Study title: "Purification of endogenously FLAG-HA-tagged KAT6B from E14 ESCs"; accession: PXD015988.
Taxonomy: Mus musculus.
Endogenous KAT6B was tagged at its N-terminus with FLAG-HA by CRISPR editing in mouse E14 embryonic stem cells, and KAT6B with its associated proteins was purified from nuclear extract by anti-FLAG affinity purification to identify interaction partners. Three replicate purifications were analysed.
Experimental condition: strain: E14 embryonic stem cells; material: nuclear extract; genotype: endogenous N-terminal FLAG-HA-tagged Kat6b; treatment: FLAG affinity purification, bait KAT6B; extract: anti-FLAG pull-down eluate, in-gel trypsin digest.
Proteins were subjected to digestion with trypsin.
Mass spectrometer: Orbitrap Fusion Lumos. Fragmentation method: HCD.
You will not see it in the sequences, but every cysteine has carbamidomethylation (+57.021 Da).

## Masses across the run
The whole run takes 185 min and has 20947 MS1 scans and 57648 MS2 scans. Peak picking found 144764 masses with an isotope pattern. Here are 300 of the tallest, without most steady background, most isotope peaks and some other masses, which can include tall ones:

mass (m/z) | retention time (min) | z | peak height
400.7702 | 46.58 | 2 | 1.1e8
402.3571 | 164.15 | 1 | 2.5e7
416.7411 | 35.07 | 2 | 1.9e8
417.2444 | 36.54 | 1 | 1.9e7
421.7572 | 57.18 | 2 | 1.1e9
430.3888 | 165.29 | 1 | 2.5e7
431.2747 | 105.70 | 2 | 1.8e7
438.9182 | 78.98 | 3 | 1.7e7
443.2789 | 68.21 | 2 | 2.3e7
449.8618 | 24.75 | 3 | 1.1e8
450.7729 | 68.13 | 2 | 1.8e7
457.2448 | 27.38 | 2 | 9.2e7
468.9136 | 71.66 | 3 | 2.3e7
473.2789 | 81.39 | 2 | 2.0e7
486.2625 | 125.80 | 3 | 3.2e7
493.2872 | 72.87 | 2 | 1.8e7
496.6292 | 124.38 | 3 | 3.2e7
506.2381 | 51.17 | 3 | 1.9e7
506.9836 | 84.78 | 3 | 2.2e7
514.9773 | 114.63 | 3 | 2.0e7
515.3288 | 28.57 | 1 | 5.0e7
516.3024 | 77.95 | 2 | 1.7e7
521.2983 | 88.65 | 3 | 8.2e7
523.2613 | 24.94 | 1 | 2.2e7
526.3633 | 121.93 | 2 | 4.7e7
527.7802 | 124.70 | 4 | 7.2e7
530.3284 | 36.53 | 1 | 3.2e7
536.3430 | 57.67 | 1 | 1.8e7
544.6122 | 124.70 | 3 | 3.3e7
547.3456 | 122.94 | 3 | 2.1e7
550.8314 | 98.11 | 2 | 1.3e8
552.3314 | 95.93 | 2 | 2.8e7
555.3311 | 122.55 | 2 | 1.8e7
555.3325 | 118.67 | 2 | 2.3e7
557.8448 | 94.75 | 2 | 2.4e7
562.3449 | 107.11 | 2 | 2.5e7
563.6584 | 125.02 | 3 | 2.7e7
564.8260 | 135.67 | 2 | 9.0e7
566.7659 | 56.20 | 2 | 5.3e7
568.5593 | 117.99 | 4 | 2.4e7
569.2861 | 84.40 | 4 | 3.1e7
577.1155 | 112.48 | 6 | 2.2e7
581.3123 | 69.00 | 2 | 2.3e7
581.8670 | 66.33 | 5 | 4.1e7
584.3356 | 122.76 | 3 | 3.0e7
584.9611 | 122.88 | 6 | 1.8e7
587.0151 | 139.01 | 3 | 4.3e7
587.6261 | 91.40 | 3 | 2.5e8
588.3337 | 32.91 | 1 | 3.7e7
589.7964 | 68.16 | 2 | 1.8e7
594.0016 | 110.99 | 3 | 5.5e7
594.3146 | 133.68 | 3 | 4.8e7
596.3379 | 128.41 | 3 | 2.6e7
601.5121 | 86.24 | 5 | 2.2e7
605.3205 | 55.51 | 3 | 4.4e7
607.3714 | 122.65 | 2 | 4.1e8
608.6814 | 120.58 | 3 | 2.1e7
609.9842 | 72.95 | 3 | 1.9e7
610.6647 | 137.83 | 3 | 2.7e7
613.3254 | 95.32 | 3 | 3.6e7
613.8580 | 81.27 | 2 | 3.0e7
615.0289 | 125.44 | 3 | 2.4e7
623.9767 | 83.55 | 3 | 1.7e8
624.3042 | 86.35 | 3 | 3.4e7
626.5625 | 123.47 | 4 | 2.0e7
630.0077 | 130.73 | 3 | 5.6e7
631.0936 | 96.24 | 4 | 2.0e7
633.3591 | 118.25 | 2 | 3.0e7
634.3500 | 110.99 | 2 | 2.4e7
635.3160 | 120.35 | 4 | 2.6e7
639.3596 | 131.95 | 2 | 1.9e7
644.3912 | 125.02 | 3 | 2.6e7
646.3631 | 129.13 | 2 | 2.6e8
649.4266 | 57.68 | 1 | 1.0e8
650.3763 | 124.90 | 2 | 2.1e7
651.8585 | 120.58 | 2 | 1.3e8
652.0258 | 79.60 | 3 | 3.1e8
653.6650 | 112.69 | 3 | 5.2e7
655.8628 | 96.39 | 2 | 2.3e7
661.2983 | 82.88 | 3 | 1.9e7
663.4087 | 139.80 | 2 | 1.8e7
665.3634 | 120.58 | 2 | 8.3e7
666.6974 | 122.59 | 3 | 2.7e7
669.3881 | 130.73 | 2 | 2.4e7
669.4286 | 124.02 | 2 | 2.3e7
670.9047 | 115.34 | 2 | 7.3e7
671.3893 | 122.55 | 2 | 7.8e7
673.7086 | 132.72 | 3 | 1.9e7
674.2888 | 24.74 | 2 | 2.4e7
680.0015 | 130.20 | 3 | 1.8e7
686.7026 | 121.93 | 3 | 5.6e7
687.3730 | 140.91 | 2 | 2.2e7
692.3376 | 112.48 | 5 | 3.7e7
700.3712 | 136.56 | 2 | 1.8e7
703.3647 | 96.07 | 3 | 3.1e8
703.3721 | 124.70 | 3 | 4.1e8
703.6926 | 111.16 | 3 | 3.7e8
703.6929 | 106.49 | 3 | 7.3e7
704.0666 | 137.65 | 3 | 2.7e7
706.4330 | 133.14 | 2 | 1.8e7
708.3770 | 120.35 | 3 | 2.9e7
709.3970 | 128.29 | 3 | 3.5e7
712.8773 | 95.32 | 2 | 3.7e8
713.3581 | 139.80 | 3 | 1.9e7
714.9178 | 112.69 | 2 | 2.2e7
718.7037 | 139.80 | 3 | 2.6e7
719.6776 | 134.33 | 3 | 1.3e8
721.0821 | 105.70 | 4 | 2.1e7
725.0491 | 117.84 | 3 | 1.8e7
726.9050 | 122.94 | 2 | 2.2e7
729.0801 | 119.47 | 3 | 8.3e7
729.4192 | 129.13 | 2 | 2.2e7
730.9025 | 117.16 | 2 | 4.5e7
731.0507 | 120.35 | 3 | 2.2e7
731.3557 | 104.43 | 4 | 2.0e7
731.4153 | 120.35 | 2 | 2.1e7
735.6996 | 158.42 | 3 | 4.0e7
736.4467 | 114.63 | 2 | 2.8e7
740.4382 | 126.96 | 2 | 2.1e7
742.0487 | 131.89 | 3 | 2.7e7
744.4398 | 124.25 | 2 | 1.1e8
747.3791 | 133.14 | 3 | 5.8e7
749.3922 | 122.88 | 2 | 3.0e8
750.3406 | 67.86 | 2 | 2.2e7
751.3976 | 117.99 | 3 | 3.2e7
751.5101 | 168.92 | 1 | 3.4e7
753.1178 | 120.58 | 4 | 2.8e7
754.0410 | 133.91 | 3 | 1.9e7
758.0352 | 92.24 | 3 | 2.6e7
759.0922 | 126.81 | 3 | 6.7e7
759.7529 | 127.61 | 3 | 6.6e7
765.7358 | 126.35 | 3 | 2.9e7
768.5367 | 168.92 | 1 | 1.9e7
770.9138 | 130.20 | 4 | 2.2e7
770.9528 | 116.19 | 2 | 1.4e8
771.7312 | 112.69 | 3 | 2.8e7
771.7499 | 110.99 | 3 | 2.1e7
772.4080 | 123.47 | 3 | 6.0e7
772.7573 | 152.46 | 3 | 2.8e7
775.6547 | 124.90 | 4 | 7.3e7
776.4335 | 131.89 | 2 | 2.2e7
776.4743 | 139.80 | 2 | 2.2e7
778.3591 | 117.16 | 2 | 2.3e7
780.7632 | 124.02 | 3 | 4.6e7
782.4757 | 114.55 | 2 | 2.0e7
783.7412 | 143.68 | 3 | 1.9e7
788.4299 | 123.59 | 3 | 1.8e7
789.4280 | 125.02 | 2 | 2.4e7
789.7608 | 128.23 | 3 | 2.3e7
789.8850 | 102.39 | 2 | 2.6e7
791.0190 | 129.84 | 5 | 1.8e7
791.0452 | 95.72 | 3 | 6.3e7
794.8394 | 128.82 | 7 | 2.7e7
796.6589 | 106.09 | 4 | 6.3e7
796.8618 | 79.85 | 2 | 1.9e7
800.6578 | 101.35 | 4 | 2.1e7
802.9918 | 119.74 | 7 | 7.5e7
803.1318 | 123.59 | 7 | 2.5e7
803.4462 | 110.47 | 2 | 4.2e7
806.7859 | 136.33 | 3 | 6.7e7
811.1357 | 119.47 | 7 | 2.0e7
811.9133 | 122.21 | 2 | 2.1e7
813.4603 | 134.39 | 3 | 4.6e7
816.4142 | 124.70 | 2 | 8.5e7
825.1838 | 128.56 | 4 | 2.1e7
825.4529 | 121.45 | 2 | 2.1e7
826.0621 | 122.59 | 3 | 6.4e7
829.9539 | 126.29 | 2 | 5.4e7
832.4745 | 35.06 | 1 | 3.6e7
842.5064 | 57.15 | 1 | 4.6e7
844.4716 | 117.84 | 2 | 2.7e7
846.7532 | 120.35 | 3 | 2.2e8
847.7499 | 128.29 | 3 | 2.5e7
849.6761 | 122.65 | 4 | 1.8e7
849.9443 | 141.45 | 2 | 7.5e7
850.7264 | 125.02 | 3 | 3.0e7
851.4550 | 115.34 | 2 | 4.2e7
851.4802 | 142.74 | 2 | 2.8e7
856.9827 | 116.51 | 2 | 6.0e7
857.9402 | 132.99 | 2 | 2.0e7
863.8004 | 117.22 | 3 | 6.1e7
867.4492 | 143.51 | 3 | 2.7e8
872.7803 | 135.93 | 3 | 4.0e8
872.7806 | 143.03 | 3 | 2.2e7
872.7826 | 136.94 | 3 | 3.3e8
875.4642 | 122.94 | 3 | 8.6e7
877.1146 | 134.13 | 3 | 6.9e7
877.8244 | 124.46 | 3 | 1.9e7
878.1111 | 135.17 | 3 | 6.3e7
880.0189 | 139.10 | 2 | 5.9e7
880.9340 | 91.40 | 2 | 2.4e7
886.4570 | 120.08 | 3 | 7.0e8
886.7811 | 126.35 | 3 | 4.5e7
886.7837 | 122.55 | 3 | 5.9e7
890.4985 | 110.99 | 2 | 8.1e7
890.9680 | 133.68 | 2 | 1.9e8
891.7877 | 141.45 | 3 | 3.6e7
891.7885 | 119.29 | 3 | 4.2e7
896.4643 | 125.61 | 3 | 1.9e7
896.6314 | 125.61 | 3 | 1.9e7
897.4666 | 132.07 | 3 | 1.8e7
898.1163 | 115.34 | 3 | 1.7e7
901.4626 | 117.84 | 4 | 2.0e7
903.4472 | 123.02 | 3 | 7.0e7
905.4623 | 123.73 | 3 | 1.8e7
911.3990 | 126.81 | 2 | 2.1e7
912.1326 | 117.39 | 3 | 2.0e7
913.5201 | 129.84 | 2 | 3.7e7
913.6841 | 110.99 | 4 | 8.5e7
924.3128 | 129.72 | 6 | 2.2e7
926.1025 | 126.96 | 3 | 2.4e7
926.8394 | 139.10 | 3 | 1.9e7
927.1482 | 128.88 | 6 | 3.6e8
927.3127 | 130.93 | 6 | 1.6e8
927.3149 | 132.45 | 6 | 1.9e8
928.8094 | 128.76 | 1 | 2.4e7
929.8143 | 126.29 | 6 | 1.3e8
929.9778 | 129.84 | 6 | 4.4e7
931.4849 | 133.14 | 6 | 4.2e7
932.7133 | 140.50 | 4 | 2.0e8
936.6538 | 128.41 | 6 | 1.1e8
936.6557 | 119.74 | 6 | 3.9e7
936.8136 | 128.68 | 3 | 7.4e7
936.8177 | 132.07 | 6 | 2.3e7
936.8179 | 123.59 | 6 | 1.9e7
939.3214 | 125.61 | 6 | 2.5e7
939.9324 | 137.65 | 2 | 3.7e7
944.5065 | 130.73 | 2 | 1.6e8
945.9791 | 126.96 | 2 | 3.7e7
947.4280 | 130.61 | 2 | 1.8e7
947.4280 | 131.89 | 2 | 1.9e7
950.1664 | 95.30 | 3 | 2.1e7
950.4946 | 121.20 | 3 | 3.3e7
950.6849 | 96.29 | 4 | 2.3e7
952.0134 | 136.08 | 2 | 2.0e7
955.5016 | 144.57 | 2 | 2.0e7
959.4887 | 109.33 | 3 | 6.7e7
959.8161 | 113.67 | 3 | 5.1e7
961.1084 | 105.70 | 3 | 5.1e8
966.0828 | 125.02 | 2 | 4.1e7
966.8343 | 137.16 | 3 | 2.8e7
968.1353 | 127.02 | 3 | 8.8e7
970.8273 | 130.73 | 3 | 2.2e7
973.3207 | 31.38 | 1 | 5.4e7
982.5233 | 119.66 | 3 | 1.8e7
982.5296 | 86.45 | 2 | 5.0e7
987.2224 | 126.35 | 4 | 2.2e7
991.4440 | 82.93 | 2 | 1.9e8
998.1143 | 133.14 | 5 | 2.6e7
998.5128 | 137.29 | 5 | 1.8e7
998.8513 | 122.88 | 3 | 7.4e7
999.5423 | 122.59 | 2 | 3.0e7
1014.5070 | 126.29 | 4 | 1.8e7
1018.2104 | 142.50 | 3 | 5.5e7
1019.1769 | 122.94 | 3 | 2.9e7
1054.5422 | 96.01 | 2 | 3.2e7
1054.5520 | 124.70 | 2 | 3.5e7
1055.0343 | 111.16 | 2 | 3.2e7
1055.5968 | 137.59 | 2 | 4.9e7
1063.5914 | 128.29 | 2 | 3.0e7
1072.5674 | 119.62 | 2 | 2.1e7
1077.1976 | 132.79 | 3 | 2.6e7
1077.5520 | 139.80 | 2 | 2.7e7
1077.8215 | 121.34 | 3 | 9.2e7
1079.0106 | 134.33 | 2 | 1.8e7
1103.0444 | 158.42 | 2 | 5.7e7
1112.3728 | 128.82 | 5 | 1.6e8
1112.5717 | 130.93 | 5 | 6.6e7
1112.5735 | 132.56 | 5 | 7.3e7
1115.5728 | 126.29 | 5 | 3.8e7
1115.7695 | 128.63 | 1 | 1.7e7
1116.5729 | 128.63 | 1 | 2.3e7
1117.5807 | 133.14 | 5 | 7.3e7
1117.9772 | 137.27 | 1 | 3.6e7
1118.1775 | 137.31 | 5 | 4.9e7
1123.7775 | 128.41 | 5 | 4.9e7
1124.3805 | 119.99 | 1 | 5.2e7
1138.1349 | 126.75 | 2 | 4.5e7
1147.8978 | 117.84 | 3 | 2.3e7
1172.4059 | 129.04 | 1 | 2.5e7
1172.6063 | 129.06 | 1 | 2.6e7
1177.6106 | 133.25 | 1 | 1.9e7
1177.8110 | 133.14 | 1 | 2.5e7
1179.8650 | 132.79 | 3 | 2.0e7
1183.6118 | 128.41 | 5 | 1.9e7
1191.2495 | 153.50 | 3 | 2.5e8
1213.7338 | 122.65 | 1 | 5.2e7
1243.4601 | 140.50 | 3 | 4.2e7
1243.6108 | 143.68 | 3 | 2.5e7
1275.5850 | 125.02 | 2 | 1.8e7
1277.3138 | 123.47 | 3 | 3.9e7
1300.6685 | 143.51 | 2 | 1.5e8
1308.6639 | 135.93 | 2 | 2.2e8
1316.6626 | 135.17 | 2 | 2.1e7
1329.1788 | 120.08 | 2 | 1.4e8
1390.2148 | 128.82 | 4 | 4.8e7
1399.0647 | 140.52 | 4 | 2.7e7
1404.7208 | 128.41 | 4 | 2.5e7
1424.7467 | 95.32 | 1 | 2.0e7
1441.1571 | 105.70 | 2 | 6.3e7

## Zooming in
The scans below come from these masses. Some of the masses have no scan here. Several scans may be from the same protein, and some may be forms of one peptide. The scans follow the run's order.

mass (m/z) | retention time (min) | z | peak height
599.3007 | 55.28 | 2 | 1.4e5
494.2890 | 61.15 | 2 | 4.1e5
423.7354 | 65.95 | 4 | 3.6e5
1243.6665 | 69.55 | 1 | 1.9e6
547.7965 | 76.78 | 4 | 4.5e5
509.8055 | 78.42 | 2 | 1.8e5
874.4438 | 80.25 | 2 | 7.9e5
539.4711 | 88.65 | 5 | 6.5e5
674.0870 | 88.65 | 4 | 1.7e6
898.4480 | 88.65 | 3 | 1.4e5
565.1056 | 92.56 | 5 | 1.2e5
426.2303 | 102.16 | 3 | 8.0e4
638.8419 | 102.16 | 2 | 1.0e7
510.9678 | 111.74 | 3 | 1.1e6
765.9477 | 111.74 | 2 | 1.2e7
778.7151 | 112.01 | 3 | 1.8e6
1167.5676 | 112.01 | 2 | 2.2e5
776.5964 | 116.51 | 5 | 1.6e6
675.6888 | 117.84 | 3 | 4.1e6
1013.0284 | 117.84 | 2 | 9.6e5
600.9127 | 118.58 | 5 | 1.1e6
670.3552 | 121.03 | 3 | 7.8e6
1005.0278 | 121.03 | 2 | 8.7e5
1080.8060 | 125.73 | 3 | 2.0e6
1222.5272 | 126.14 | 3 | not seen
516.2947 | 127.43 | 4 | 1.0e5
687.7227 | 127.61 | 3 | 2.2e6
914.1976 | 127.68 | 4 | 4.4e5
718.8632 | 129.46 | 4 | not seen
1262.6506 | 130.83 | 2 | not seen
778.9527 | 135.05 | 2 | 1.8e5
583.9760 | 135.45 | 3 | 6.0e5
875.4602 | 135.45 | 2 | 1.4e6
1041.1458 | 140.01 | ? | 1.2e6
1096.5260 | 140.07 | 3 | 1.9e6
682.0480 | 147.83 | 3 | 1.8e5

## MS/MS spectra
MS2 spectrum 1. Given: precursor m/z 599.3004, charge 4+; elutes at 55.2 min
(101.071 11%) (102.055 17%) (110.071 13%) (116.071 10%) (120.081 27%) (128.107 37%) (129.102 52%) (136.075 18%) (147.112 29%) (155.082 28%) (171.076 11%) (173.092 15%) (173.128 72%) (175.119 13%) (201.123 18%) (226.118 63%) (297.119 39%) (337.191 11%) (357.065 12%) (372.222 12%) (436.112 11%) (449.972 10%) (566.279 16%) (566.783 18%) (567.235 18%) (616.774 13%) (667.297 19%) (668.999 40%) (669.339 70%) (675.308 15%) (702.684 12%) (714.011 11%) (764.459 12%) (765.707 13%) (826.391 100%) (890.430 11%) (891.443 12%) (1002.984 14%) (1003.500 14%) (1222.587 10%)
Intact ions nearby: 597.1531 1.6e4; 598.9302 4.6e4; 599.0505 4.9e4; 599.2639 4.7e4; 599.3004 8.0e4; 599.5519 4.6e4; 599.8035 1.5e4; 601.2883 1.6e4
Fragment ions: 101.071 [immonium Q]; 102.055 [immonium E]; 120.081 [immonium F]; 173.128 [a2]; 175.119 [y1]; 201.123 [b2]; 668.999 [y16^3]; 669.339 [y16^3 M+1]; 702.684 [y17^3]; 826.391 [y13^2]; 890.430 [y14^2]; 1002.984 [y16^2]
Likeliest peptide: VTSTPQKPQAEQEENRFTFR picked at isotope +1, 0.90
From: Anaphase-promoting complex subunit 1 (Anapc1, P53995)

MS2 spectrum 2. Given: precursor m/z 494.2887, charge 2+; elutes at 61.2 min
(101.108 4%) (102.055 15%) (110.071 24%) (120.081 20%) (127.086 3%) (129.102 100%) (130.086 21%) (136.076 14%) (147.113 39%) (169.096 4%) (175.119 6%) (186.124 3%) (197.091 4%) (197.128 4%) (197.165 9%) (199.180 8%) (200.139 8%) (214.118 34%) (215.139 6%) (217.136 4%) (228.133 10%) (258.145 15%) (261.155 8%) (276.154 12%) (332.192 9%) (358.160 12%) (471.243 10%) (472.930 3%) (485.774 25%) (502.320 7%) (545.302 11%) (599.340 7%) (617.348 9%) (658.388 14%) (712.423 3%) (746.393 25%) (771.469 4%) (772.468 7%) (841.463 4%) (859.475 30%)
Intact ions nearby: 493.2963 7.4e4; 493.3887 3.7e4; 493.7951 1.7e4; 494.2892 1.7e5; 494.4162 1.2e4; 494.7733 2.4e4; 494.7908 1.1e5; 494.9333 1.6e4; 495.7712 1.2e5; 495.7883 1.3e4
Fragment ions: 101.108 [a1]; 102.055 [immonium E]; 129.102 [y1-H2O]; 130.086 [y1-NH3]; 147.113 [y1]; 258.145 [y2-H2O]; 276.154 [y2]; 358.160 [int(LED)]; 471.243 [int(LEDL)]; 485.774 [p-NH3^2]; 502.320 [y4]; 599.340 [b5]; 617.348 [y5]; 712.423 [b6]; 746.393 [y6]; 841.463 [b7]; 859.475 [y7]
Likeliest peptide: KLEDLLEK, 0.99
From: Negative elongation factor B (Nelfb, Q8C4Y3)
Further peaks fit a co-eluting peptide: VNIINVANK, 2+, precursor 492.79. Ions: 214.118 [b2]; 261.155 [y2]; 332.192 [y3]; 545.302 [y5]; 658.388 [y6]; 771.469 [y7]

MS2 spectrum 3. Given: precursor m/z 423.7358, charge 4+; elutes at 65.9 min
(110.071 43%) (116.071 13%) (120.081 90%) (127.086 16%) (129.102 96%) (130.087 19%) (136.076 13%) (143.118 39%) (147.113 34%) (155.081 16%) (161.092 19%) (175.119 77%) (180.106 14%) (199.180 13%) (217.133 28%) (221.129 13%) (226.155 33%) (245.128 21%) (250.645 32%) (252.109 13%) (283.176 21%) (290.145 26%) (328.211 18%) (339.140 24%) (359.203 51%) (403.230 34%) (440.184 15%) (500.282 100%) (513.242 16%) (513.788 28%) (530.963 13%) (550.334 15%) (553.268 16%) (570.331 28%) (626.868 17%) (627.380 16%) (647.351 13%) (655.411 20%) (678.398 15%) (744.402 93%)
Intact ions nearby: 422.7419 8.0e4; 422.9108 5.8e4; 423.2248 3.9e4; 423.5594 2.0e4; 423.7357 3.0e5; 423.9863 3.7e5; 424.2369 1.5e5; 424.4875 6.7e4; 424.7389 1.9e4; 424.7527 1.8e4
Fragment ions: 110.071 [immonium H]; 120.081 [immonium F]; 127.086 [int(GP-CO)]; 155.081 [int(GP)]; 161.092 [a2]; 175.119 [y1]; 217.133 [int(PF-CO)]; 226.155 [int(PK)]; 245.128 [int(PF)]; 250.645 [y4^2]; 252.109 [int(NH)]; 283.176 [int(GPK)]; 290.145 [y2]; 339.140 [int(SNH)]; 403.230 [y3]; 440.184 [b4]; 500.282 [y4]; 513.788 [y9^2]; 530.963 [y14^3]; 553.268 [b5]; 570.331 [y10^2]; 626.868 [y11^2]; 647.351 [y5]; 744.402 [y6]
Likeliest peptide: TSNHLLGPKPFPLDR, 0.99
From: Origin recognition complex subunit 5 (Orc5, Q9WUV0)

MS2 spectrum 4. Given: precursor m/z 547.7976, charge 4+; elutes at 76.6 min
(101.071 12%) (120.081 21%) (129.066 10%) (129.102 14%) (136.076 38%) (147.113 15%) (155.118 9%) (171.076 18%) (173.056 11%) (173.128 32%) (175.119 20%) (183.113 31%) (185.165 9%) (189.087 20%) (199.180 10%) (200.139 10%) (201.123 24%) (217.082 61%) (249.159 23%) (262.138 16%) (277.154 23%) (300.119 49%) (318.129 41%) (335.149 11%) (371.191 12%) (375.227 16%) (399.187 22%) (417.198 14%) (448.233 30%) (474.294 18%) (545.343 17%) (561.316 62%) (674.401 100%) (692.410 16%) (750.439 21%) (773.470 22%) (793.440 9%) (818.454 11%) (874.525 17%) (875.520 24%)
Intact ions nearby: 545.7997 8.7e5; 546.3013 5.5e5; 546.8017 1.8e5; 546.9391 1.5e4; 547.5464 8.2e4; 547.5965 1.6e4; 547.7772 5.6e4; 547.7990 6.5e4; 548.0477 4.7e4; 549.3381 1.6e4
Fragment ions: 101.071 [a1]; 129.102 [y1-H2O]; 136.076 [immonium Y]; 147.113 [y1]; 200.139 [a2]; 262.138 [y2]; 375.227 [y3]; 399.187 [b4-NH3]; 474.294 [y4]; 750.439 [y6]
Likeliest peptide: QVTSAEHLKDQTVYIVLDK picked at isotope +1, 0.90
From: Origin recognition complex subunit 5 (Orc5, Q9WUV0)

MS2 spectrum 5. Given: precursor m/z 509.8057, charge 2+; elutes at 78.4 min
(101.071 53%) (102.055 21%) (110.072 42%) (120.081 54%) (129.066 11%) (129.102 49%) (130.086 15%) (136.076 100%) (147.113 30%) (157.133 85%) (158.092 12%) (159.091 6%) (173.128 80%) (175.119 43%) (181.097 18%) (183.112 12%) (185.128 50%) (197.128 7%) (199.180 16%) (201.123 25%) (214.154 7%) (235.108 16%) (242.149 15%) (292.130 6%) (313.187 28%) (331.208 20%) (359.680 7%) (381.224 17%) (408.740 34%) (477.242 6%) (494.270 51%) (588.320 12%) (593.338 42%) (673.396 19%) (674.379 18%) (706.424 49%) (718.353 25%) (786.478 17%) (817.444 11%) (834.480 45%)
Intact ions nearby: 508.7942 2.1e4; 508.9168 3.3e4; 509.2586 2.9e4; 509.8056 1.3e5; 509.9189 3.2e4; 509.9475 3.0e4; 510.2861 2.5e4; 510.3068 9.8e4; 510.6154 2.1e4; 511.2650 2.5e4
Fragment ions: 101.071 [immonium Q]; 136.076 [immonium Y]; 157.133 [a2]; 158.092 [y1-NH3]; 175.119 [y1]; 185.128 [b2]; 214.154 [int(LQ-CO)]; 242.149 [int(LQ)]; 313.187 [b3]; 331.208 [y3]; 477.242 [y4-NH3]; 494.270 [y4]; 593.338 [y5]; 706.424 [y6]; 834.480 [y7]
Likeliest peptide: ALQLVYGVR, 0.99
From: Kinetochore protein Nuf2 (Nuf2, Q99P69)

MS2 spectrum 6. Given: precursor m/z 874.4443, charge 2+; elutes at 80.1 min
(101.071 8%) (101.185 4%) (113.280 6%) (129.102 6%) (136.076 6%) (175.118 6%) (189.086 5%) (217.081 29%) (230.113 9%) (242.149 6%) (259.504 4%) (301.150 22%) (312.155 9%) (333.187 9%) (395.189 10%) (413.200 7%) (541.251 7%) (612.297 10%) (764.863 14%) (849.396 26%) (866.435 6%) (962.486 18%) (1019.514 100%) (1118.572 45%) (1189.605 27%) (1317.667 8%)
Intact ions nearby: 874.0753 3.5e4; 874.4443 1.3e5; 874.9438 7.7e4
Fragment ions: 101.071 [immonium Q]; 175.118 [y1]; 189.086 [a2]; 217.081 [b2]; 230.113 [int(TQ)]; 301.150 [int(TQA)]; 312.155 [b3-H2O]; 333.187 [y3]; 413.200 [b4-H2O]; 541.251 [b5-H2O]; 612.297 [b6-H2O]; 849.396 [y8]; 962.486 [y9]; 1019.514 [y10]; 1118.572 [y11]; 1189.605 [y12]; 1317.667 [y13]
Likeliest peptide: ESLTQAVGLSTQAEGTR, 0.99
From: Nucleoporin NUP188 (Nup188, Q6ZQH8)

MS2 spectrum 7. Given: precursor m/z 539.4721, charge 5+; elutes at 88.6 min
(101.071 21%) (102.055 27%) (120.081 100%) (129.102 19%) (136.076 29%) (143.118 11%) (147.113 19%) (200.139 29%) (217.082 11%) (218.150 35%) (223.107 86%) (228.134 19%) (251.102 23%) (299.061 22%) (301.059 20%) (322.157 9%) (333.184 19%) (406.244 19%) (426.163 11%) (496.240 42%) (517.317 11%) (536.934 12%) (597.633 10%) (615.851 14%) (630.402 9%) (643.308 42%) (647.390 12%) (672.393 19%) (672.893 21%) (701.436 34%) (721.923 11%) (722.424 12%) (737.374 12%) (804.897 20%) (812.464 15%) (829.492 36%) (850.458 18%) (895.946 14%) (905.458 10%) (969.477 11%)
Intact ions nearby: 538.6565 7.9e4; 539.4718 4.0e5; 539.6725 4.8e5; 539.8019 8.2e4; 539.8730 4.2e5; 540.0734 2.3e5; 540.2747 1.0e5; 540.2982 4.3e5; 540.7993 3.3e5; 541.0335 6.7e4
Fragment ions: 102.055 [immonium E]; 120.081 [immonium F]; 129.102 [y1-H2O]; 136.076 [immonium Y]; 147.113 [y1]; 200.139 [a2]; 217.082 [int(SE)]; 218.150 [y2]; 228.134 [b2]; 322.157 [y5^2]; 426.163 [int(FYD)]; 496.240 [y4]; 536.934 [b14^3]; 643.308 [y5]; 804.897 [b14^2]; 895.946 [b16-H2O^2]; 969.477 [b17^2]
Likeliest peptide: INGKDSIEKEHVEEISELFYDAK, 0.90
From: RuvB-like 1 (Ruvbl1, P60122)

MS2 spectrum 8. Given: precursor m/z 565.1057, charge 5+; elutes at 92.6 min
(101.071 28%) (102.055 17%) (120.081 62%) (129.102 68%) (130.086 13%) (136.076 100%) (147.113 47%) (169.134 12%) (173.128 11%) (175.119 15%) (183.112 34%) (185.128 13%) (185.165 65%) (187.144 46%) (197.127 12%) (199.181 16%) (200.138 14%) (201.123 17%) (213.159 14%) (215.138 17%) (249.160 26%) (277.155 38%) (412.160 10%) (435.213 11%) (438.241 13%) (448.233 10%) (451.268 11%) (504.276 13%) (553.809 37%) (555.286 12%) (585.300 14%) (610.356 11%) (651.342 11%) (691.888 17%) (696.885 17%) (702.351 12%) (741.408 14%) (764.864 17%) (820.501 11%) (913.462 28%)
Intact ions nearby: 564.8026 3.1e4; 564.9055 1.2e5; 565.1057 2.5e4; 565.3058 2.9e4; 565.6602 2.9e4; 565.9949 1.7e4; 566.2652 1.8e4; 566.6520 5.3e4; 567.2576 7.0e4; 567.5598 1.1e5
Fragment ions: 101.071 [a1]; 102.055 [immonium E]; 136.076 [immonium Y]; 175.119 [y1]; 200.138 [a2]; 451.268 [y3]; 504.276 [y8^2]; 553.809 [y9^2]; 555.286 [b10^2]; 610.356 [y10^2]; 651.342 [y5]; 691.888 [y11^2]; 741.408 [y12^2]
Likeliest peptide: QVTSAEHLKDQTVYIVLDKAEYLR picked at isotope +2, 0.90
From: Origin recognition complex subunit 5 (Orc5, Q9WUV0)

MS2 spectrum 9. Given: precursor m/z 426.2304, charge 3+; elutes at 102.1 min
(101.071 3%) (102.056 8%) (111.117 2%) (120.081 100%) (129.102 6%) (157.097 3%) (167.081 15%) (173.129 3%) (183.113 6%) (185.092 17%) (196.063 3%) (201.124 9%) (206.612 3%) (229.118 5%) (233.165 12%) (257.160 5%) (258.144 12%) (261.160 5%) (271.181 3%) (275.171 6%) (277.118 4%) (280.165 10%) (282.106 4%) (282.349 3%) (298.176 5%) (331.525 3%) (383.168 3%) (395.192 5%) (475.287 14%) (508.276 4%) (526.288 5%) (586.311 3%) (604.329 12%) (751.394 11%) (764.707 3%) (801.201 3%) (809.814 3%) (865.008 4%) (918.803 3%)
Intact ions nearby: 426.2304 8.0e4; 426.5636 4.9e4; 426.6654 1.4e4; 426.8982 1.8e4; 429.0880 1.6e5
Fragment ions: 101.071 [immonium Q]; 102.056 [immonium E]; 120.081 [immonium F]; 129.102 [y1-H2O]; 157.097 [int(PS-CO)]; 167.081 [int(PS-H2O)]; 185.092 [int(PS)]; 201.124 [a2]; 229.118 [b2]; 233.165 [int(IF-CO)]; 257.160 [y2-H2O]; 258.144 [y2-NH3]; 261.160 [int(IF)]; 275.171 [y2]; 277.118 [int(FE)]; 298.176 [a3]; 395.192 [b4-H2O]; 475.287 [y4]; 508.276 [b5-H2O]; 526.288 [b5]; 604.329 [y5]; 751.394 [y6]
Likeliest peptide: LDPSIFESLQK, 0.99
From: RuvB-like 1 (Ruvbl1, P60122)

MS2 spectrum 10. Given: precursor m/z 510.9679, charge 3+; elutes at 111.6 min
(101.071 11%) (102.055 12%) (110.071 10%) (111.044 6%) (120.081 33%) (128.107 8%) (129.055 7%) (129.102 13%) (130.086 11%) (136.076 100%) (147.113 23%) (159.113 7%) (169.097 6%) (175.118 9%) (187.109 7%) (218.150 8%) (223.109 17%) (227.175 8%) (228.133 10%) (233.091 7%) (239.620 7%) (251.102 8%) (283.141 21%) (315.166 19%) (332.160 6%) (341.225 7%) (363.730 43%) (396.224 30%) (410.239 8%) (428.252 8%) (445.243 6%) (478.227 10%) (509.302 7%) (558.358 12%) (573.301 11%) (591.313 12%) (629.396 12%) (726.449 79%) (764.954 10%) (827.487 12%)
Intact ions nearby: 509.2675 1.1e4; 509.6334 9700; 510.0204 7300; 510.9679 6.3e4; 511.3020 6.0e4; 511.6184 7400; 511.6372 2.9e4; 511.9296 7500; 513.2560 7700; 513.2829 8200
Fragment ions: 101.071 [immonium Q]; 129.102 [y1-H2O]; 130.086 [y1-NH3]; 136.076 [immonium Y]; 147.113 [y1]; 159.113 [int(SV-CO)]; 169.097 [int(PA)]; 187.109 [int(SV)]; 218.150 [y2]; 223.109 [a2]; 227.175 [int(LL)]; 228.133 [int(VQ)]; 233.091 [b2-H2O]; 251.102 [b2]; 283.141 [int(PAN)]; 315.166 [int(SVQ)]; 332.160 [b3-H2O]; 363.730 [y7^2]; 396.224 [int(PANL)]; 428.252 [int(SVQL)]; 478.227 [b4]; 558.358 [y5]; 573.301 [b5-H2O]; 591.313 [b5]; 629.396 [y6]; 726.449 [y7]; 827.487 [y8]
Likeliest peptide: YSVQLLTPANLLAK, 0.99
From: RuvB-like 1 (Ruvbl1, P60122)

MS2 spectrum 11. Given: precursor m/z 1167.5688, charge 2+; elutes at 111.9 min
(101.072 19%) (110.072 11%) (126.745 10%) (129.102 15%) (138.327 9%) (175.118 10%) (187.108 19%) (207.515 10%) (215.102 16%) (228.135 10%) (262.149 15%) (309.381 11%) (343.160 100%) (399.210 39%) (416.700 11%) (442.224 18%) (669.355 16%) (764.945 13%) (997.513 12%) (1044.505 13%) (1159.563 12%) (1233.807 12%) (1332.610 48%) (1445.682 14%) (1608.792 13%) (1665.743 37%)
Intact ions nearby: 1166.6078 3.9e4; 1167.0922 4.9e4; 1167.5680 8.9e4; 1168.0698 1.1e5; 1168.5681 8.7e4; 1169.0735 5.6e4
Fragment ions: 101.072 [immonium Q]; 110.072 [immonium H]; 175.118 [y1]; 187.108 [a2]; 215.102 [b2]; 228.135 [int(VQ)]; 262.149 [y2]; 343.160 [b3]; 399.210 [y3]; 442.224 [b4]; 669.355 [b6]; 1044.505 [y9]; 1332.610 [y11]; 1445.682 [y12]; 1608.792 [y13]
Likeliest peptide: DVQVNLGYLCQACTSLLHSR, 0.99
From: Nucleoporin NUP188 (Nup188, Q6ZQH8)

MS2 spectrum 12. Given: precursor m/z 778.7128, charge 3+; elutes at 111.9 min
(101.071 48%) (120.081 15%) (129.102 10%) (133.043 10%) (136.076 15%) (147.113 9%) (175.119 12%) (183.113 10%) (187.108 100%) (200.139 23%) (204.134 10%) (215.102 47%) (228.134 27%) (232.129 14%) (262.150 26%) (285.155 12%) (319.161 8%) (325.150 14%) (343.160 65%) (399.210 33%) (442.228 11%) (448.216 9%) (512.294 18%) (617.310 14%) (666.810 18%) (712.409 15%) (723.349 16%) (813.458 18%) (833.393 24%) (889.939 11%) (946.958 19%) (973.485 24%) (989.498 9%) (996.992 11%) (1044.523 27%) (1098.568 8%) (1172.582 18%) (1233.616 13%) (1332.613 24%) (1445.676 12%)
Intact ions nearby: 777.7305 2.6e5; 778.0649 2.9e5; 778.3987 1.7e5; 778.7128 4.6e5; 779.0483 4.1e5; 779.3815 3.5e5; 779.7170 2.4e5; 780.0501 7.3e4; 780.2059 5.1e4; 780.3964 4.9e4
The same neutral mass as scan 11, in a different charge state and at about the same time. Shared peaks include scan 11's b2, b3, b4, y1, y2, y3, y9 and y11.
Fragment ions: 101.071 [immonium Q]; 133.043 [immonium C(cam)]; 136.076 [immonium Y]; 175.119 [y1]; 187.108 [a2]; 200.139 [int(VQ-CO)]; 215.102 [b2]; 228.134 [int(VQ)]; 262.150 [y2]; 285.155 [int(NLG)]; 325.150 [b3-H2O]; 343.160 [b3]; 399.210 [y3]; 442.228 [b4]; 448.216 [int(NLGY)]; 512.294 [y4]; 666.810 [y11^2]; 712.409 [y6]; 723.349 [y12^2]; 813.458 [y7]; 833.393 [y14^2]; 889.939 [y15^2]; 946.958 [y16^2]; 973.485 [y8]; 1044.523 [y9]; 1172.582 [y10]; 1332.613 [y11]
Likeliest peptide: DVQVNLGYLCQACTSLLHSR, 0.99
From: Nucleoporin NUP188 (Nup188, Q6ZQH8)

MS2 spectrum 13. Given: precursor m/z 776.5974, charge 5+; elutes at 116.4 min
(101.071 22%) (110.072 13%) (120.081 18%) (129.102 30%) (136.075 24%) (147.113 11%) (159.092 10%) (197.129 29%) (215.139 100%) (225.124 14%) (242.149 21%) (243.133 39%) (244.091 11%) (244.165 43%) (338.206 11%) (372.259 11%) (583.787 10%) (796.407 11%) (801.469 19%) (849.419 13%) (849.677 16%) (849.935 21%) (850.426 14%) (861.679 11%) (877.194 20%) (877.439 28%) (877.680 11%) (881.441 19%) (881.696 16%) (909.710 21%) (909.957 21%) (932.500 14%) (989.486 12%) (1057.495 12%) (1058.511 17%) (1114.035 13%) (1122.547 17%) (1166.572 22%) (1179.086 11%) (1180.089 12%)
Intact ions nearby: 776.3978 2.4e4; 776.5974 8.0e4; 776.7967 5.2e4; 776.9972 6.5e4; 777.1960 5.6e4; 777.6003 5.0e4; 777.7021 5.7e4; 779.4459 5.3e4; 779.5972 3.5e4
Fragment ions: 101.071 [immonium Q]; 110.072 [immonium H]; 129.102 [y1-H2O]; 147.113 [y1]; 215.139 [a2]; 225.124 [b2-H2O]; 242.149 [int(IQ)]; 243.133 [b2]; 244.091 [int(QD)]; 244.165 [y2]; 338.206 [b3-H2O]; 372.259 [y3]; 583.787 [y10^2]; 796.407 [y22^3]; 801.469 [y7]; 932.500 [y8]; 989.486 [y27^3]; 1166.572 [y10]
Likeliest peptide: EIIQDVTLHDLDVANARPQGGQDILSM(+15.99)MGQLMKPK picked at isotope +1, 0.70 / EIIQDVTLHDLDVANARPQGGQDILSMM(+15.99)GQLMKPK picked at isotope +1, 0.15
From: RuvB-like 1 (Ruvbl1, P60122)

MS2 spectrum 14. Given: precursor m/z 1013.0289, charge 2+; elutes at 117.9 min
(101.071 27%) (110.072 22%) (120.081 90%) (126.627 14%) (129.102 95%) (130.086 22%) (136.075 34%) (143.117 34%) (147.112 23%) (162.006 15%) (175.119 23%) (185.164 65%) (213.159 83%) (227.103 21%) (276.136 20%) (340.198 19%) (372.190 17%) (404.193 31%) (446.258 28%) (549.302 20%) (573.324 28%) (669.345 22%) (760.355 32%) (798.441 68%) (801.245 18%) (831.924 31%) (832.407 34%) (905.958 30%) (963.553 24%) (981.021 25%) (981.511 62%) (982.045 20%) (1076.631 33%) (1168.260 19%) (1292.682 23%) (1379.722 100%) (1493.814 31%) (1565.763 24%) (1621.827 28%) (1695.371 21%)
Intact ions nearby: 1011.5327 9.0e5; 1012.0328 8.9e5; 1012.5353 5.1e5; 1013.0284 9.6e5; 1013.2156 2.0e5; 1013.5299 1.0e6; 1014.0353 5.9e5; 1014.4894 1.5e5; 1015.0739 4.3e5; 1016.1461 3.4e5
Fragment ions: 101.071 [immonium Q]; 175.119 [y1]; 276.136 [b2]; 340.198 [b3-CH4SO]; 404.193 [b3]; 549.302 [y5]; 963.553 [y9]; 981.021 [p-CH4SO^2]; 1076.631 [y10]; 1292.682 [y12]; 1379.722 [y13]
Likeliest peptide: M(+15.99)KQELSSELSTLLSSLSR, 0.90
From: Nucleoporin NUP188 (Nup188, Q6ZQH8)

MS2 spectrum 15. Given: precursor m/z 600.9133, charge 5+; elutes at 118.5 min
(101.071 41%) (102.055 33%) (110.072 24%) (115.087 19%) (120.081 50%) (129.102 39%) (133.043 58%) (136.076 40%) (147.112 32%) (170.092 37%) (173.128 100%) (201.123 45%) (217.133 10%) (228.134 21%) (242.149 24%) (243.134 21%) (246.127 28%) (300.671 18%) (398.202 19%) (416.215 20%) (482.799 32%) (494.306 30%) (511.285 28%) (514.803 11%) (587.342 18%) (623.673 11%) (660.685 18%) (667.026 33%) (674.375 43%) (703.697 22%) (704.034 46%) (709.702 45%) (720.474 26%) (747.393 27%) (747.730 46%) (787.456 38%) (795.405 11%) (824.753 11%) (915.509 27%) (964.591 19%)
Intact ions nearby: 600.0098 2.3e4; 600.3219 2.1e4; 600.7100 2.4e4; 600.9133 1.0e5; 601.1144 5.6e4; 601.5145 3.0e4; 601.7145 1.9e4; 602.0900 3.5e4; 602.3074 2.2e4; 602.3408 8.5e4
Fragment ions: 101.071 [immonium Q]; 102.055 [immonium E]; 110.072 [immonium H]; 120.081 [immonium F]; 129.102 [y1-H2O]; 133.043 [immonium C(cam)]; 147.112 [y1]; 173.128 [a2]; 201.123 [b2]; 217.133 [y3-NH3^2]; 228.134 [int(VQ)]; 242.149 [int(LQ)]; 243.134 [int(LE)]; 398.202 [b4-H2O]; 416.215 [b4]; 511.285 [b5-H2O]; 514.803 [y8^2]; 587.342 [y4]; 623.673 [y16^3]; 674.375 [y5]; 709.702 [y18^3]; 747.393 [y19^3]; 747.730 [y19^3 M+1]; 787.456 [y6]; 915.509 [y7]
Likeliest peptide: TVQSLACLEEADHTVGFILQLSHFRK picked at isotope +1, 0.90
From: Nucleoporin NUP188 (Nup188, Q6ZQH8)

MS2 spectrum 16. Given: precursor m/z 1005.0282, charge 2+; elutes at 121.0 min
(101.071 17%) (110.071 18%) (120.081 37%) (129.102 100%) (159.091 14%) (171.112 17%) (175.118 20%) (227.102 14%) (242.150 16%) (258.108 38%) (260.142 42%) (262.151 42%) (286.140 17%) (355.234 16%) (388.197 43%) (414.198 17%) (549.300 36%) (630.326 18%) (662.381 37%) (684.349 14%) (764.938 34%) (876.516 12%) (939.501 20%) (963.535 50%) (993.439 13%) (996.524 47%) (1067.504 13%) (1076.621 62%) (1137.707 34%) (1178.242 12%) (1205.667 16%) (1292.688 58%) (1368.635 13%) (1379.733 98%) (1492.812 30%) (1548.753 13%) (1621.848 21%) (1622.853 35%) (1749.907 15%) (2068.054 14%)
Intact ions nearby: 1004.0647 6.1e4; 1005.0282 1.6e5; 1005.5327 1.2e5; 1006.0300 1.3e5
Against scan 14, the neutral mass is about 16.00 Da lighter. Recurring here: scan 14's y1, y5, y9, y10, y12 and y13. Moved by the same mass: scan 14's b2 to 260.142, b3 to 388.197.
Fragment ions: 101.071 [immonium Q]; 175.118 [y1]; 258.108 [int(QE)]; 260.142 [b2]; 262.151 [y2]; 388.197 [b3]; 549.300 [y5]; 630.326 [b5]; 662.381 [y6]; 876.516 [y8]; 939.501 [y17^2]; 963.535 [y9]; 996.524 [p-NH3^2]; 1076.621 [y10]; 1205.667 [y11]; 1292.688 [y12]; 1379.733 [y13]; 1492.812 [y14]; 1621.848 [y15]; 1622.853 [y15 M+1]; 1749.907 [y16]
Likeliest peptide: MKQELSSELSTLLSSLSR, 0.99
From: Nucleoporin NUP188 (Nup188, Q6ZQH8)

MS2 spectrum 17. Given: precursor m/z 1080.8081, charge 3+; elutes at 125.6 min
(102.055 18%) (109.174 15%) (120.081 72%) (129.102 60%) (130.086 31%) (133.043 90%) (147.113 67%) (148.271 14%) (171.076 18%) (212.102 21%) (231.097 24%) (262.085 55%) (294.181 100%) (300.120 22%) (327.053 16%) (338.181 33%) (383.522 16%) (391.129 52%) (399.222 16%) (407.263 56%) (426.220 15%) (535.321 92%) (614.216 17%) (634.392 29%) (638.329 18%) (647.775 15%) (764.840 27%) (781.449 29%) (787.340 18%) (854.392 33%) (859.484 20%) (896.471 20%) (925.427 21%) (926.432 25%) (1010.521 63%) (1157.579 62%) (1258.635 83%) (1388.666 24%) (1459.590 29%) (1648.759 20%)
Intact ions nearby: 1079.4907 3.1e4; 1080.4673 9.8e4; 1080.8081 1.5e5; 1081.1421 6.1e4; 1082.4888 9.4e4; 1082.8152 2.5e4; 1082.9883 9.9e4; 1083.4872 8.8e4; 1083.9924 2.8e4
Fragment ions: 102.055 [immonium E]; 120.081 [immonium F]; 129.102 [y1-H2O]; 130.086 [y1-NH3]; 133.043 [immonium C(cam)]; 147.113 [y1]; 231.097 [int(TE)]; 262.085 [int(TC)]; 294.181 [y2]; 338.181 [b3]; 407.263 [y3]; 535.321 [y4]; 634.392 [y5]; 781.449 [y6]; 854.392 [b8]; 896.471 [y7]; 925.427 [b9]; 926.432 [b9 M+1]; 1010.521 [y8]; 1157.579 [y9]; 1258.635 [y10]; 1459.590 [b14]; 1648.759 [y13]
Likeliest peptide: LSHLNSSDAGCSTEMTCETFNDFVQLFK picked at isotope +2, 0.99
From: Origin recognition complex subunit 5 (Orc5, Q9WUV0)

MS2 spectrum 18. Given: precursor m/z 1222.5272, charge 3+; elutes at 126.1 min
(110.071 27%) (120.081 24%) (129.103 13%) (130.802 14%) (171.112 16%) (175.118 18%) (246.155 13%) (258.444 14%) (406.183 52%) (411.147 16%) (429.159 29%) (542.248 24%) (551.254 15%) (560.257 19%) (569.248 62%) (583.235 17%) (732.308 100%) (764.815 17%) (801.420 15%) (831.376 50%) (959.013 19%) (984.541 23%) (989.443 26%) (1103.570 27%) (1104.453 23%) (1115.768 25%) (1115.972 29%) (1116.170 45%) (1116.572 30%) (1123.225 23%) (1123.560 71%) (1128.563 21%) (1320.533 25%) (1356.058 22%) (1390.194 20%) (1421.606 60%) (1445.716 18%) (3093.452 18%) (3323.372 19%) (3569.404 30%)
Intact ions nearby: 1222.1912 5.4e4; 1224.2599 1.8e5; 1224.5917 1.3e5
Fragment ions: no ion series assigned
Likeliest peptide: unidentified

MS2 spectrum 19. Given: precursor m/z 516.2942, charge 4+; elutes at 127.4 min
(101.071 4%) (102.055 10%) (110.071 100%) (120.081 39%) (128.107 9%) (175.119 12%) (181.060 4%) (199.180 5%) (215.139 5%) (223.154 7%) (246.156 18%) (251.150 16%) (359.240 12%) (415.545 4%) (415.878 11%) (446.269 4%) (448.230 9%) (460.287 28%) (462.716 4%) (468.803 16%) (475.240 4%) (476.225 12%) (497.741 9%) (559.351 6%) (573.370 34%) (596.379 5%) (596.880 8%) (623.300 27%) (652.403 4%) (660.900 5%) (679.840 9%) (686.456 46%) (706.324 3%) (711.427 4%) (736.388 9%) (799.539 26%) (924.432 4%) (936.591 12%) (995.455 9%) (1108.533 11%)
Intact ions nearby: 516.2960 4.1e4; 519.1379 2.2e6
Fragment ions: 101.071 [a1]; 102.055 [immonium E]; 110.071 [immonium H]; 120.081 [immonium F]; 175.119 [y1]; 215.139 [int(LT)]; 223.154 [int(LH-CO)]; 246.156 [y2]; 251.150 [int(LH)]; 359.240 [y3]; 460.287 [y4]; 462.716 [b8-NH3^2]; 468.803 [y8^2]; 475.240 [b4-H2O]; 476.225 [b4-NH3]; 497.741 [b9-H2O^2]; 573.370 [y5]; 596.379 [y11^2]; 596.880 [y11^2 M+1]; 623.300 [b5-NH3]; 660.900 [y12^2]; 679.840 [b12-NH3^2]; 686.456 [y6]; 711.427 [y13^2]; 736.388 [b13-NH3^2]; 799.539 [y7]; 936.591 [y8]; 995.455 [b9-NH3]; 1108.533 [b10-NH3]
Likeliest peptide: QNLHFTEAALHLLLTLAR picked at isotope +1, 0.98
From: Nucleoporin NUP188 (Nup188, Q6ZQH8)

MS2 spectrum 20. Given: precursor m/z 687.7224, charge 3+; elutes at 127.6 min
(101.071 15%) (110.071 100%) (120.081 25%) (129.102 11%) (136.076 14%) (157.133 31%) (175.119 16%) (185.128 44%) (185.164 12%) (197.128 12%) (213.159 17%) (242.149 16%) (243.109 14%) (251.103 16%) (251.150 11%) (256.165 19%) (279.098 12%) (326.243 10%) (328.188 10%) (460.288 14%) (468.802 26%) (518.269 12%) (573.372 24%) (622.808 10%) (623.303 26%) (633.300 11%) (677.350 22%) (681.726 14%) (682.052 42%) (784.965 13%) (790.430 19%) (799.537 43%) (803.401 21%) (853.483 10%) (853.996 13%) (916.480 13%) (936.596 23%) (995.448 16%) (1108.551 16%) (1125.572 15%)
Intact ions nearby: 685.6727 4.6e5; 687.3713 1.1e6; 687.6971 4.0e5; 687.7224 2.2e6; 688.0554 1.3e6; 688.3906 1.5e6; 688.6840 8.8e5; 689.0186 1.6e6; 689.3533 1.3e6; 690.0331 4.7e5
Fragment ions: 101.071 [a1]; 110.071 [immonium H]; 120.081 [immonium F]; 157.133 [int(AL-CO)]; 175.119 [y1]; 185.128 [int(AL)]; 243.109 [b2]; 251.150 [int(LH)]; 256.165 [int(AAL)]; 460.288 [y4]; 468.802 [y8^2]; 573.372 [y5]; 622.808 [b11-H2O^2]; 623.303 [b5-NH3]; 681.726 [p-H2O^3]; 682.052 [p-NH3^3]; 784.965 [y14^2]; 799.537 [y7]; 853.483 [y15^2]; 936.596 [y8]; 995.448 [b9-NH3]; 1108.551 [b10-NH3]; 1125.572 [b10]
Likeliest peptide: QNLHFTEAALHLLLTLAR, 0.90
From: Nucleoporin NUP188 (Nup188, Q6ZQH8)

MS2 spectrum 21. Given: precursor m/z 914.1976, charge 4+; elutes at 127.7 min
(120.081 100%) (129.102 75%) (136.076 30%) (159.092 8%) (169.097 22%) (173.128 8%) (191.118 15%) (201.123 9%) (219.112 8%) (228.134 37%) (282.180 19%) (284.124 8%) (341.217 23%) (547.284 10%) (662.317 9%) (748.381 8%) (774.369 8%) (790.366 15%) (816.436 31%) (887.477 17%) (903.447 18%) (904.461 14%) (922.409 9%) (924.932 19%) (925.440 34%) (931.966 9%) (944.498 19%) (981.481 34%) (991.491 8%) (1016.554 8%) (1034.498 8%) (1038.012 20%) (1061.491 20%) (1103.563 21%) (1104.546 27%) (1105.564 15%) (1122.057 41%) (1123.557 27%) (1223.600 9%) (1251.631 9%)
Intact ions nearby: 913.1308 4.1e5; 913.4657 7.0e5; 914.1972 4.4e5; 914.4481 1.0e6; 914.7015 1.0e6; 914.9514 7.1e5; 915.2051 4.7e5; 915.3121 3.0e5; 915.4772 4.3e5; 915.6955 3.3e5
Fragment ions: 120.081 [immonium F]; 129.102 [y1-H2O]; 136.076 [immonium Y]; 169.097 [int(PA)]; 173.128 [int(IS-CO)]; 191.118 [a2]; 201.123 [int(IS)]; 219.112 [b2]; 282.180 [int(PAL)]; 284.124 [int(DPA)]; 748.381 [y20^3]; 816.436 [y8]; 924.932 [y16^2]; 925.440 [y16^2 M+1]; 981.481 [y17^2]; 1038.012 [y18^2]; 1104.546 [y10]; 1122.057 [y20^2]; 1251.631 [y11]
Likeliest peptide: AFKPETISSFTSDPALLSFAEYFCKPTVSMGPK, 0.90
From: Anaphase-promoting complex subunit 1 (Anapc1, P53995)

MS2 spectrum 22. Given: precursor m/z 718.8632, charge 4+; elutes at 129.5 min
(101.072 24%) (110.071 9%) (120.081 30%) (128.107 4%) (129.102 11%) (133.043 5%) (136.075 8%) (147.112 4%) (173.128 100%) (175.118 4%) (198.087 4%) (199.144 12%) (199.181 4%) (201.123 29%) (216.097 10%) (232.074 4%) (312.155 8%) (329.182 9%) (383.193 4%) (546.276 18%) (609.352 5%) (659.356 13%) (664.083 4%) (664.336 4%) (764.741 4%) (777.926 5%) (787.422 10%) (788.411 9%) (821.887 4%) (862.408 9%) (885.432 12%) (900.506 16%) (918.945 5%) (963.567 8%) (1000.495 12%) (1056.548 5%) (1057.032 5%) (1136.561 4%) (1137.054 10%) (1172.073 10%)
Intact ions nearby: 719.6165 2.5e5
Fragment ions: 101.072 [immonium Q]; 110.071 [immonium H]; 120.081 [immonium F]; 133.043 [immonium C(cam)]; 173.128 [a2]; 175.118 [y1]; 198.087 [int(QS-H2O)]; 201.123 [b2]; 216.097 [int(QS)]; 232.074 [int(AC)]; 312.155 [b3-NH3]; 329.182 [b3]; 546.276 [y4]; 609.352 [y10^2]; 659.356 [y5]; 777.926 [y13^2]; 787.422 [y6]; 900.506 [y7]; 1056.548 [y18^2]; 1136.561 [y19^2]; 1137.054 [y19^2 M+1]; 1172.073 [y20^2]
Likeliest peptide: TVQSLACLEEADHTVGFILQLSHFR picked at isotope +1, 0.95
From: Nucleoporin NUP188 (Nup188, Q6ZQH8)

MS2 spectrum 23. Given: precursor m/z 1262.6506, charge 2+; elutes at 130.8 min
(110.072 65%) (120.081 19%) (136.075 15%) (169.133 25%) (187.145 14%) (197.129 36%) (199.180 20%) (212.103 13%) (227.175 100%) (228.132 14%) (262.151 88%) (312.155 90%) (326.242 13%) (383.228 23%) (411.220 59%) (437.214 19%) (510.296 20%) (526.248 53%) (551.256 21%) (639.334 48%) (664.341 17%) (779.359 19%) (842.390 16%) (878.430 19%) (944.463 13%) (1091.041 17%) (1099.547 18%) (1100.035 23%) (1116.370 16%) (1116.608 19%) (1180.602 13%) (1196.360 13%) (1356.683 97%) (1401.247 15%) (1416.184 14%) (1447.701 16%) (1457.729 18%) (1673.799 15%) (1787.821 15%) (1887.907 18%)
Fragment ions: 136.075 [immonium Y]; 169.133 [int(VP-CO)]; 197.129 [int(VP)]; 199.180 [a2]; 227.175 [b2]; 312.155 [int(PVD)]; 326.242 [b3]; 411.220 [y3]; 510.296 [y4]; 526.248 [int(PVDVD)]; 639.334 [y5]; 944.463 [y16^2]; 1091.041 [y19-H2O^2]; 1100.035 [y19^2]; 1356.683 [y11]; 1457.729 [y12]; 1673.799 [y14]; 1887.907 [y16]
Likeliest peptide: LLVPVDVDTN(+0.98)TPCYALIEVTYK, 0.80 / LLVPVDVDTNTPCYALIEVTYK picked at isotope +1, 0.10
From: Anaphase-promoting complex subunit 1 (Anapc1, P53995)

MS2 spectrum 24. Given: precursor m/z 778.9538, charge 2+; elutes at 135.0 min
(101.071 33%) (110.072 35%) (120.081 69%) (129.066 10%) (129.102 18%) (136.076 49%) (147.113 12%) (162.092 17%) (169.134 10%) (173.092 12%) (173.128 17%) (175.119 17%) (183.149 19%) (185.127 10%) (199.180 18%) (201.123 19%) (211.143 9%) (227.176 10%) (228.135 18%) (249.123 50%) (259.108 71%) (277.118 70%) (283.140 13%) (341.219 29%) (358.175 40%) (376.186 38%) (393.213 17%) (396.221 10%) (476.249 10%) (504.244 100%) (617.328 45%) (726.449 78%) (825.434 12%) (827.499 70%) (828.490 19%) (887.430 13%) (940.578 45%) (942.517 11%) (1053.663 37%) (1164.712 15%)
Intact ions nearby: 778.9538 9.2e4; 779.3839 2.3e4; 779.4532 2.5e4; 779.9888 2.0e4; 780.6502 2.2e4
Against scan 10, this peptide measures about 26.01 Da heavier. Shared peaks include scan 10's y1, y7 and y8. Shifted by that mass: scan 10's b2 to 277.118, b4 to 504.244, b5 to 617.328.
Fragment ions: 101.071 [immonium Q]; 129.102 [y1-H2O]; 136.076 [immonium Y]; 147.113 [y1]; 162.092 [a1]; 185.127 [int(LA)]; 199.180 [int(LL-CO)]; 201.123 [y2-NH3]; 227.176 [int(LL)]; 228.135 [int(VQ)]; 249.123 [a2]; 259.108 [b2-H2O]; 277.118 [b2]; 283.140 [int(PAN)]; 341.219 [int(VQL)]; 358.175 [b3-H2O]; 376.186 [b3]; 396.221 [int(PANL)]; 476.249 [a4]; 504.244 [b4]; 617.328 [b5]; 726.449 [y7]; 827.499 [y8]; 940.578 [y9]; 1053.663 [y10]
Likeliest peptide: (+26.02)-YSVQLLTPANLLAK, 0.90
From: RuvB-like 1 (Ruvbl1, P60122)

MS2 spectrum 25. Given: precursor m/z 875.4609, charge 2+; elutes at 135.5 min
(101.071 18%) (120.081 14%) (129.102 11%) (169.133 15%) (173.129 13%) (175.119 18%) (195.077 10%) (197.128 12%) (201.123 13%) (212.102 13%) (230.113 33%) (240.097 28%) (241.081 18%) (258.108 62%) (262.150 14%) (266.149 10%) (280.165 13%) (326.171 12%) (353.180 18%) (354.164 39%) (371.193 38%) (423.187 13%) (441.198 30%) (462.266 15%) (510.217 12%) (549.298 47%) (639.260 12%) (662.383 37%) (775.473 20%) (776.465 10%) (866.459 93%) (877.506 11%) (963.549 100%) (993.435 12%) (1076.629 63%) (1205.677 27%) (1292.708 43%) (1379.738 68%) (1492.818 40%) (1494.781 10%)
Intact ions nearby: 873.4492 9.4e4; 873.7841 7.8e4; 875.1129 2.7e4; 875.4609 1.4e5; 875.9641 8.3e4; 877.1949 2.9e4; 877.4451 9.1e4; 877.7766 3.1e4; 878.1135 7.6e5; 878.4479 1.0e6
Against scan 16, the neutral mass is about 259.13 Da lighter. Recurring here: scan 16's y5, y6, y9, y10, y11, y12, y13 and y14. Shifted by that mass: scan 16's b5 to 371.193 (b3 here).
Fragment ions: 101.071 [a1]; 173.129 [int(LS-CO)]; 175.119 [y1]; 201.123 [int(LS)]; 230.113 [a2]; 240.097 [b2-H2O]; 241.081 [b2-NH3]; 258.108 [b2]; 262.150 [y2]; 353.180 [b3-H2O]; 354.164 [b3-NH3]; 371.193 [b3]; 441.198 [b4-NH3]; 462.266 [y4]; 549.298 [y5]; 662.383 [y6]; 775.473 [y7]; 866.459 [p-H2O^2]; 963.549 [y9]; 1076.629 [y10]; 1205.677 [y11]; 1292.708 [y12]; 1379.738 [y13]; 1492.818 [y14]
Likeliest peptide: QELSSELSTLLSSLSR, 0.99
From: Nucleoporin NUP188 (Nup188, Q6ZQH8)

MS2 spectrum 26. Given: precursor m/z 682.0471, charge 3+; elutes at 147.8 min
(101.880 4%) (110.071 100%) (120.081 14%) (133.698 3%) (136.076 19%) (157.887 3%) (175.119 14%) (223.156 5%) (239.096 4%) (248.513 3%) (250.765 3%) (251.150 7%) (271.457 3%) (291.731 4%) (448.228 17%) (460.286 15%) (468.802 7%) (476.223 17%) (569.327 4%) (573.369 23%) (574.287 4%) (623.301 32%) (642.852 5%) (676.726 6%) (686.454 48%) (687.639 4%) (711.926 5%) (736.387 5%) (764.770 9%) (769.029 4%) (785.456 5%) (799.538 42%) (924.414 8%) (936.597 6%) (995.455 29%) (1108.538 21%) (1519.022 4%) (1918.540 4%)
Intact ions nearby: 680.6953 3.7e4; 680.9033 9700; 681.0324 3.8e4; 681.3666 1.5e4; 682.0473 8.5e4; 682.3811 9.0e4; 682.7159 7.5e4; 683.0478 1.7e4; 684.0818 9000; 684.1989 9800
Relative to scan 20, the neutral mass is about 17.03 Da lighter. Shared peaks include scan 20's y1, y4, y5, y7, y8 and y8^2. Shifted by that mass: scan 20's b10 to 1108.538.
Fragment ions: 110.071 [immonium H]; 120.081 [immonium F]; 175.119 [y1]; 223.156 [int(LH-CO)]; 251.150 [int(LH)]; 448.228 [a4]; 460.286 [y4]; 468.802 [y8^2]; 476.223 [b4]; 569.327 [y15^3]; 573.369 [y5]; 686.454 [y6]; 736.387 [b13^2]; 799.538 [y7]; 924.414 [b8]; 936.597 [y8]; 995.455 [b9]; 1108.538 [b10]
Likeliest peptide: (-17.03)-QNLHFTEAALHLLLTLAR, 0.99
From: Nucleoporin NUP188 (Nup188, Q6ZQH8)

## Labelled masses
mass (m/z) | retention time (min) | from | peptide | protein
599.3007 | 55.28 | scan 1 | VTSTPQKPQAEQEENRFTFR picked at isotope +1 | Anapc1
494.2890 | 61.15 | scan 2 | KLEDLLEK | Nelfb
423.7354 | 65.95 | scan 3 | TSNHLLGPKPFPLDR | Orc5
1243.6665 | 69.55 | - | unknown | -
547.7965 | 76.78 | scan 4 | QVTSAEHLKDQTVYIVLDK picked at isotope +1 | Orc5
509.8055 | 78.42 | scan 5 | ALQLVYGVR | Nuf2
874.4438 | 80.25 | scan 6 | ESLTQAVGLSTQAEGTR | Nup188
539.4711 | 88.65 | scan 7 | INGKDSIEKEHVEEISELFYDAK | Ruvbl1
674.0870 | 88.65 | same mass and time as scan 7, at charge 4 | INGKDSIEKEHVEEISELFYDAK | Ruvbl1
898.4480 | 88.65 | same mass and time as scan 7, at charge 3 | INGKDSIEKEHVEEISELFYDAK | Ruvbl1
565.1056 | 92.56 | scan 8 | QVTSAEHLKDQTVYIVLDKAEYLR picked at isotope +2 | Orc5
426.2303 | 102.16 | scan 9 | LDPSIFESLQK | Ruvbl1
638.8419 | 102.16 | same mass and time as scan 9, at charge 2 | LDPSIFESLQK | Ruvbl1
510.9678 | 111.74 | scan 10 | YSVQLLTPANLLAK | Ruvbl1
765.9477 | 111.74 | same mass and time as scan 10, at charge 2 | YSVQLLTPANLLAK | Ruvbl1
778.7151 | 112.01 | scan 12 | DVQVNLGYLCQACTSLLHSR | Nup188
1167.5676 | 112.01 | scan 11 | DVQVNLGYLCQACTSLLHSR | Nup188
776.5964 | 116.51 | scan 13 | EIIQDVTLHDLDVANARPQGGQDILSM(+15.99)MGQLMKPK picked at isotope +1 (site uncertain) | Ruvbl1
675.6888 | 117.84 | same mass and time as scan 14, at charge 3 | M(+15.99)KQELSSELSTLLSSLSR | Nup188
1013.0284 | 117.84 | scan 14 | M(+15.99)KQELSSELSTLLSSLSR | Nup188
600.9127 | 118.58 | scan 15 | TVQSLACLEEADHTVGFILQLSHFRK picked at isotope +1 | Nup188
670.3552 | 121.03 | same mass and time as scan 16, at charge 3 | MKQELSSELSTLLSSLSR | Nup188
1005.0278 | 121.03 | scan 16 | MKQELSSELSTLLSSLSR | Nup188
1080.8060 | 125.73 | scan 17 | LSHLNSSDAGCSTEMTCETFNDFVQLFK picked at isotope +2 | Orc5
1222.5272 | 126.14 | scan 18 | unknown | -
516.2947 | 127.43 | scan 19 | QNLHFTEAALHLLLTLAR picked at isotope +1 | Nup188
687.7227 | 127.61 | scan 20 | QNLHFTEAALHLLLTLAR | Nup188
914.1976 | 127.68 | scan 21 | AFKPETISSFTSDPALLSFAEYFCKPTVSMGPK | Anapc1
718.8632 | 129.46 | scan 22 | TVQSLACLEEADHTVGFILQLSHFR picked at isotope +1 | Nup188
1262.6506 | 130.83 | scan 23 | LLVPVDVDTN(+0.98)TPCYALIEVTYK (uncertain) | Anapc1
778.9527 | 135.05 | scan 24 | (+26.02)-YSVQLLTPANLLAK | Ruvbl1
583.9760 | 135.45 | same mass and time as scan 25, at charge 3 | QELSSELSTLLSSLSR | Nup188
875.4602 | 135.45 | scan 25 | QELSSELSTLLSSLSR | Nup188
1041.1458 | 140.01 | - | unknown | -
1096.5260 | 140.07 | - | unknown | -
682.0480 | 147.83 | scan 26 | (-17.03)-QNLHFTEAALHLLLTLAR | Nup188

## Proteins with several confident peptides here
- Scans 1, 21 and 23: 3 peptides of Anaphase-promoting complex subunit 1 (Anapc1, P53995). These scans cover residues 899-918, 1618-1639 and 1732-1764 of its 1944 residues.
- Scans 3, 4, 8 and 17: 4 peptides of Origin recognition complex subunit 5 (Orc5, Q9WUV0). These scans cover residues 80-131 and 347-361 of its 435 residues.
- Scans 6, 11, 12, 14, 15, 16, 19, 20, 22, 25 and 26: 7 peptides of Nucleoporin NUP188 (Nup188, Q6ZQH8). These scans cover residues 1328-1345, 1439-1464, 1476-1495, 1639-1655 and 1693-1710 of its 1759 residues.
- Scans 7, 9, 10, 13 and 24: 4 peptides of RuvB-like 1 (Ruvbl1, P60122). These scans cover residues 172-182, 233-267 and 405-441 of its 456 residues.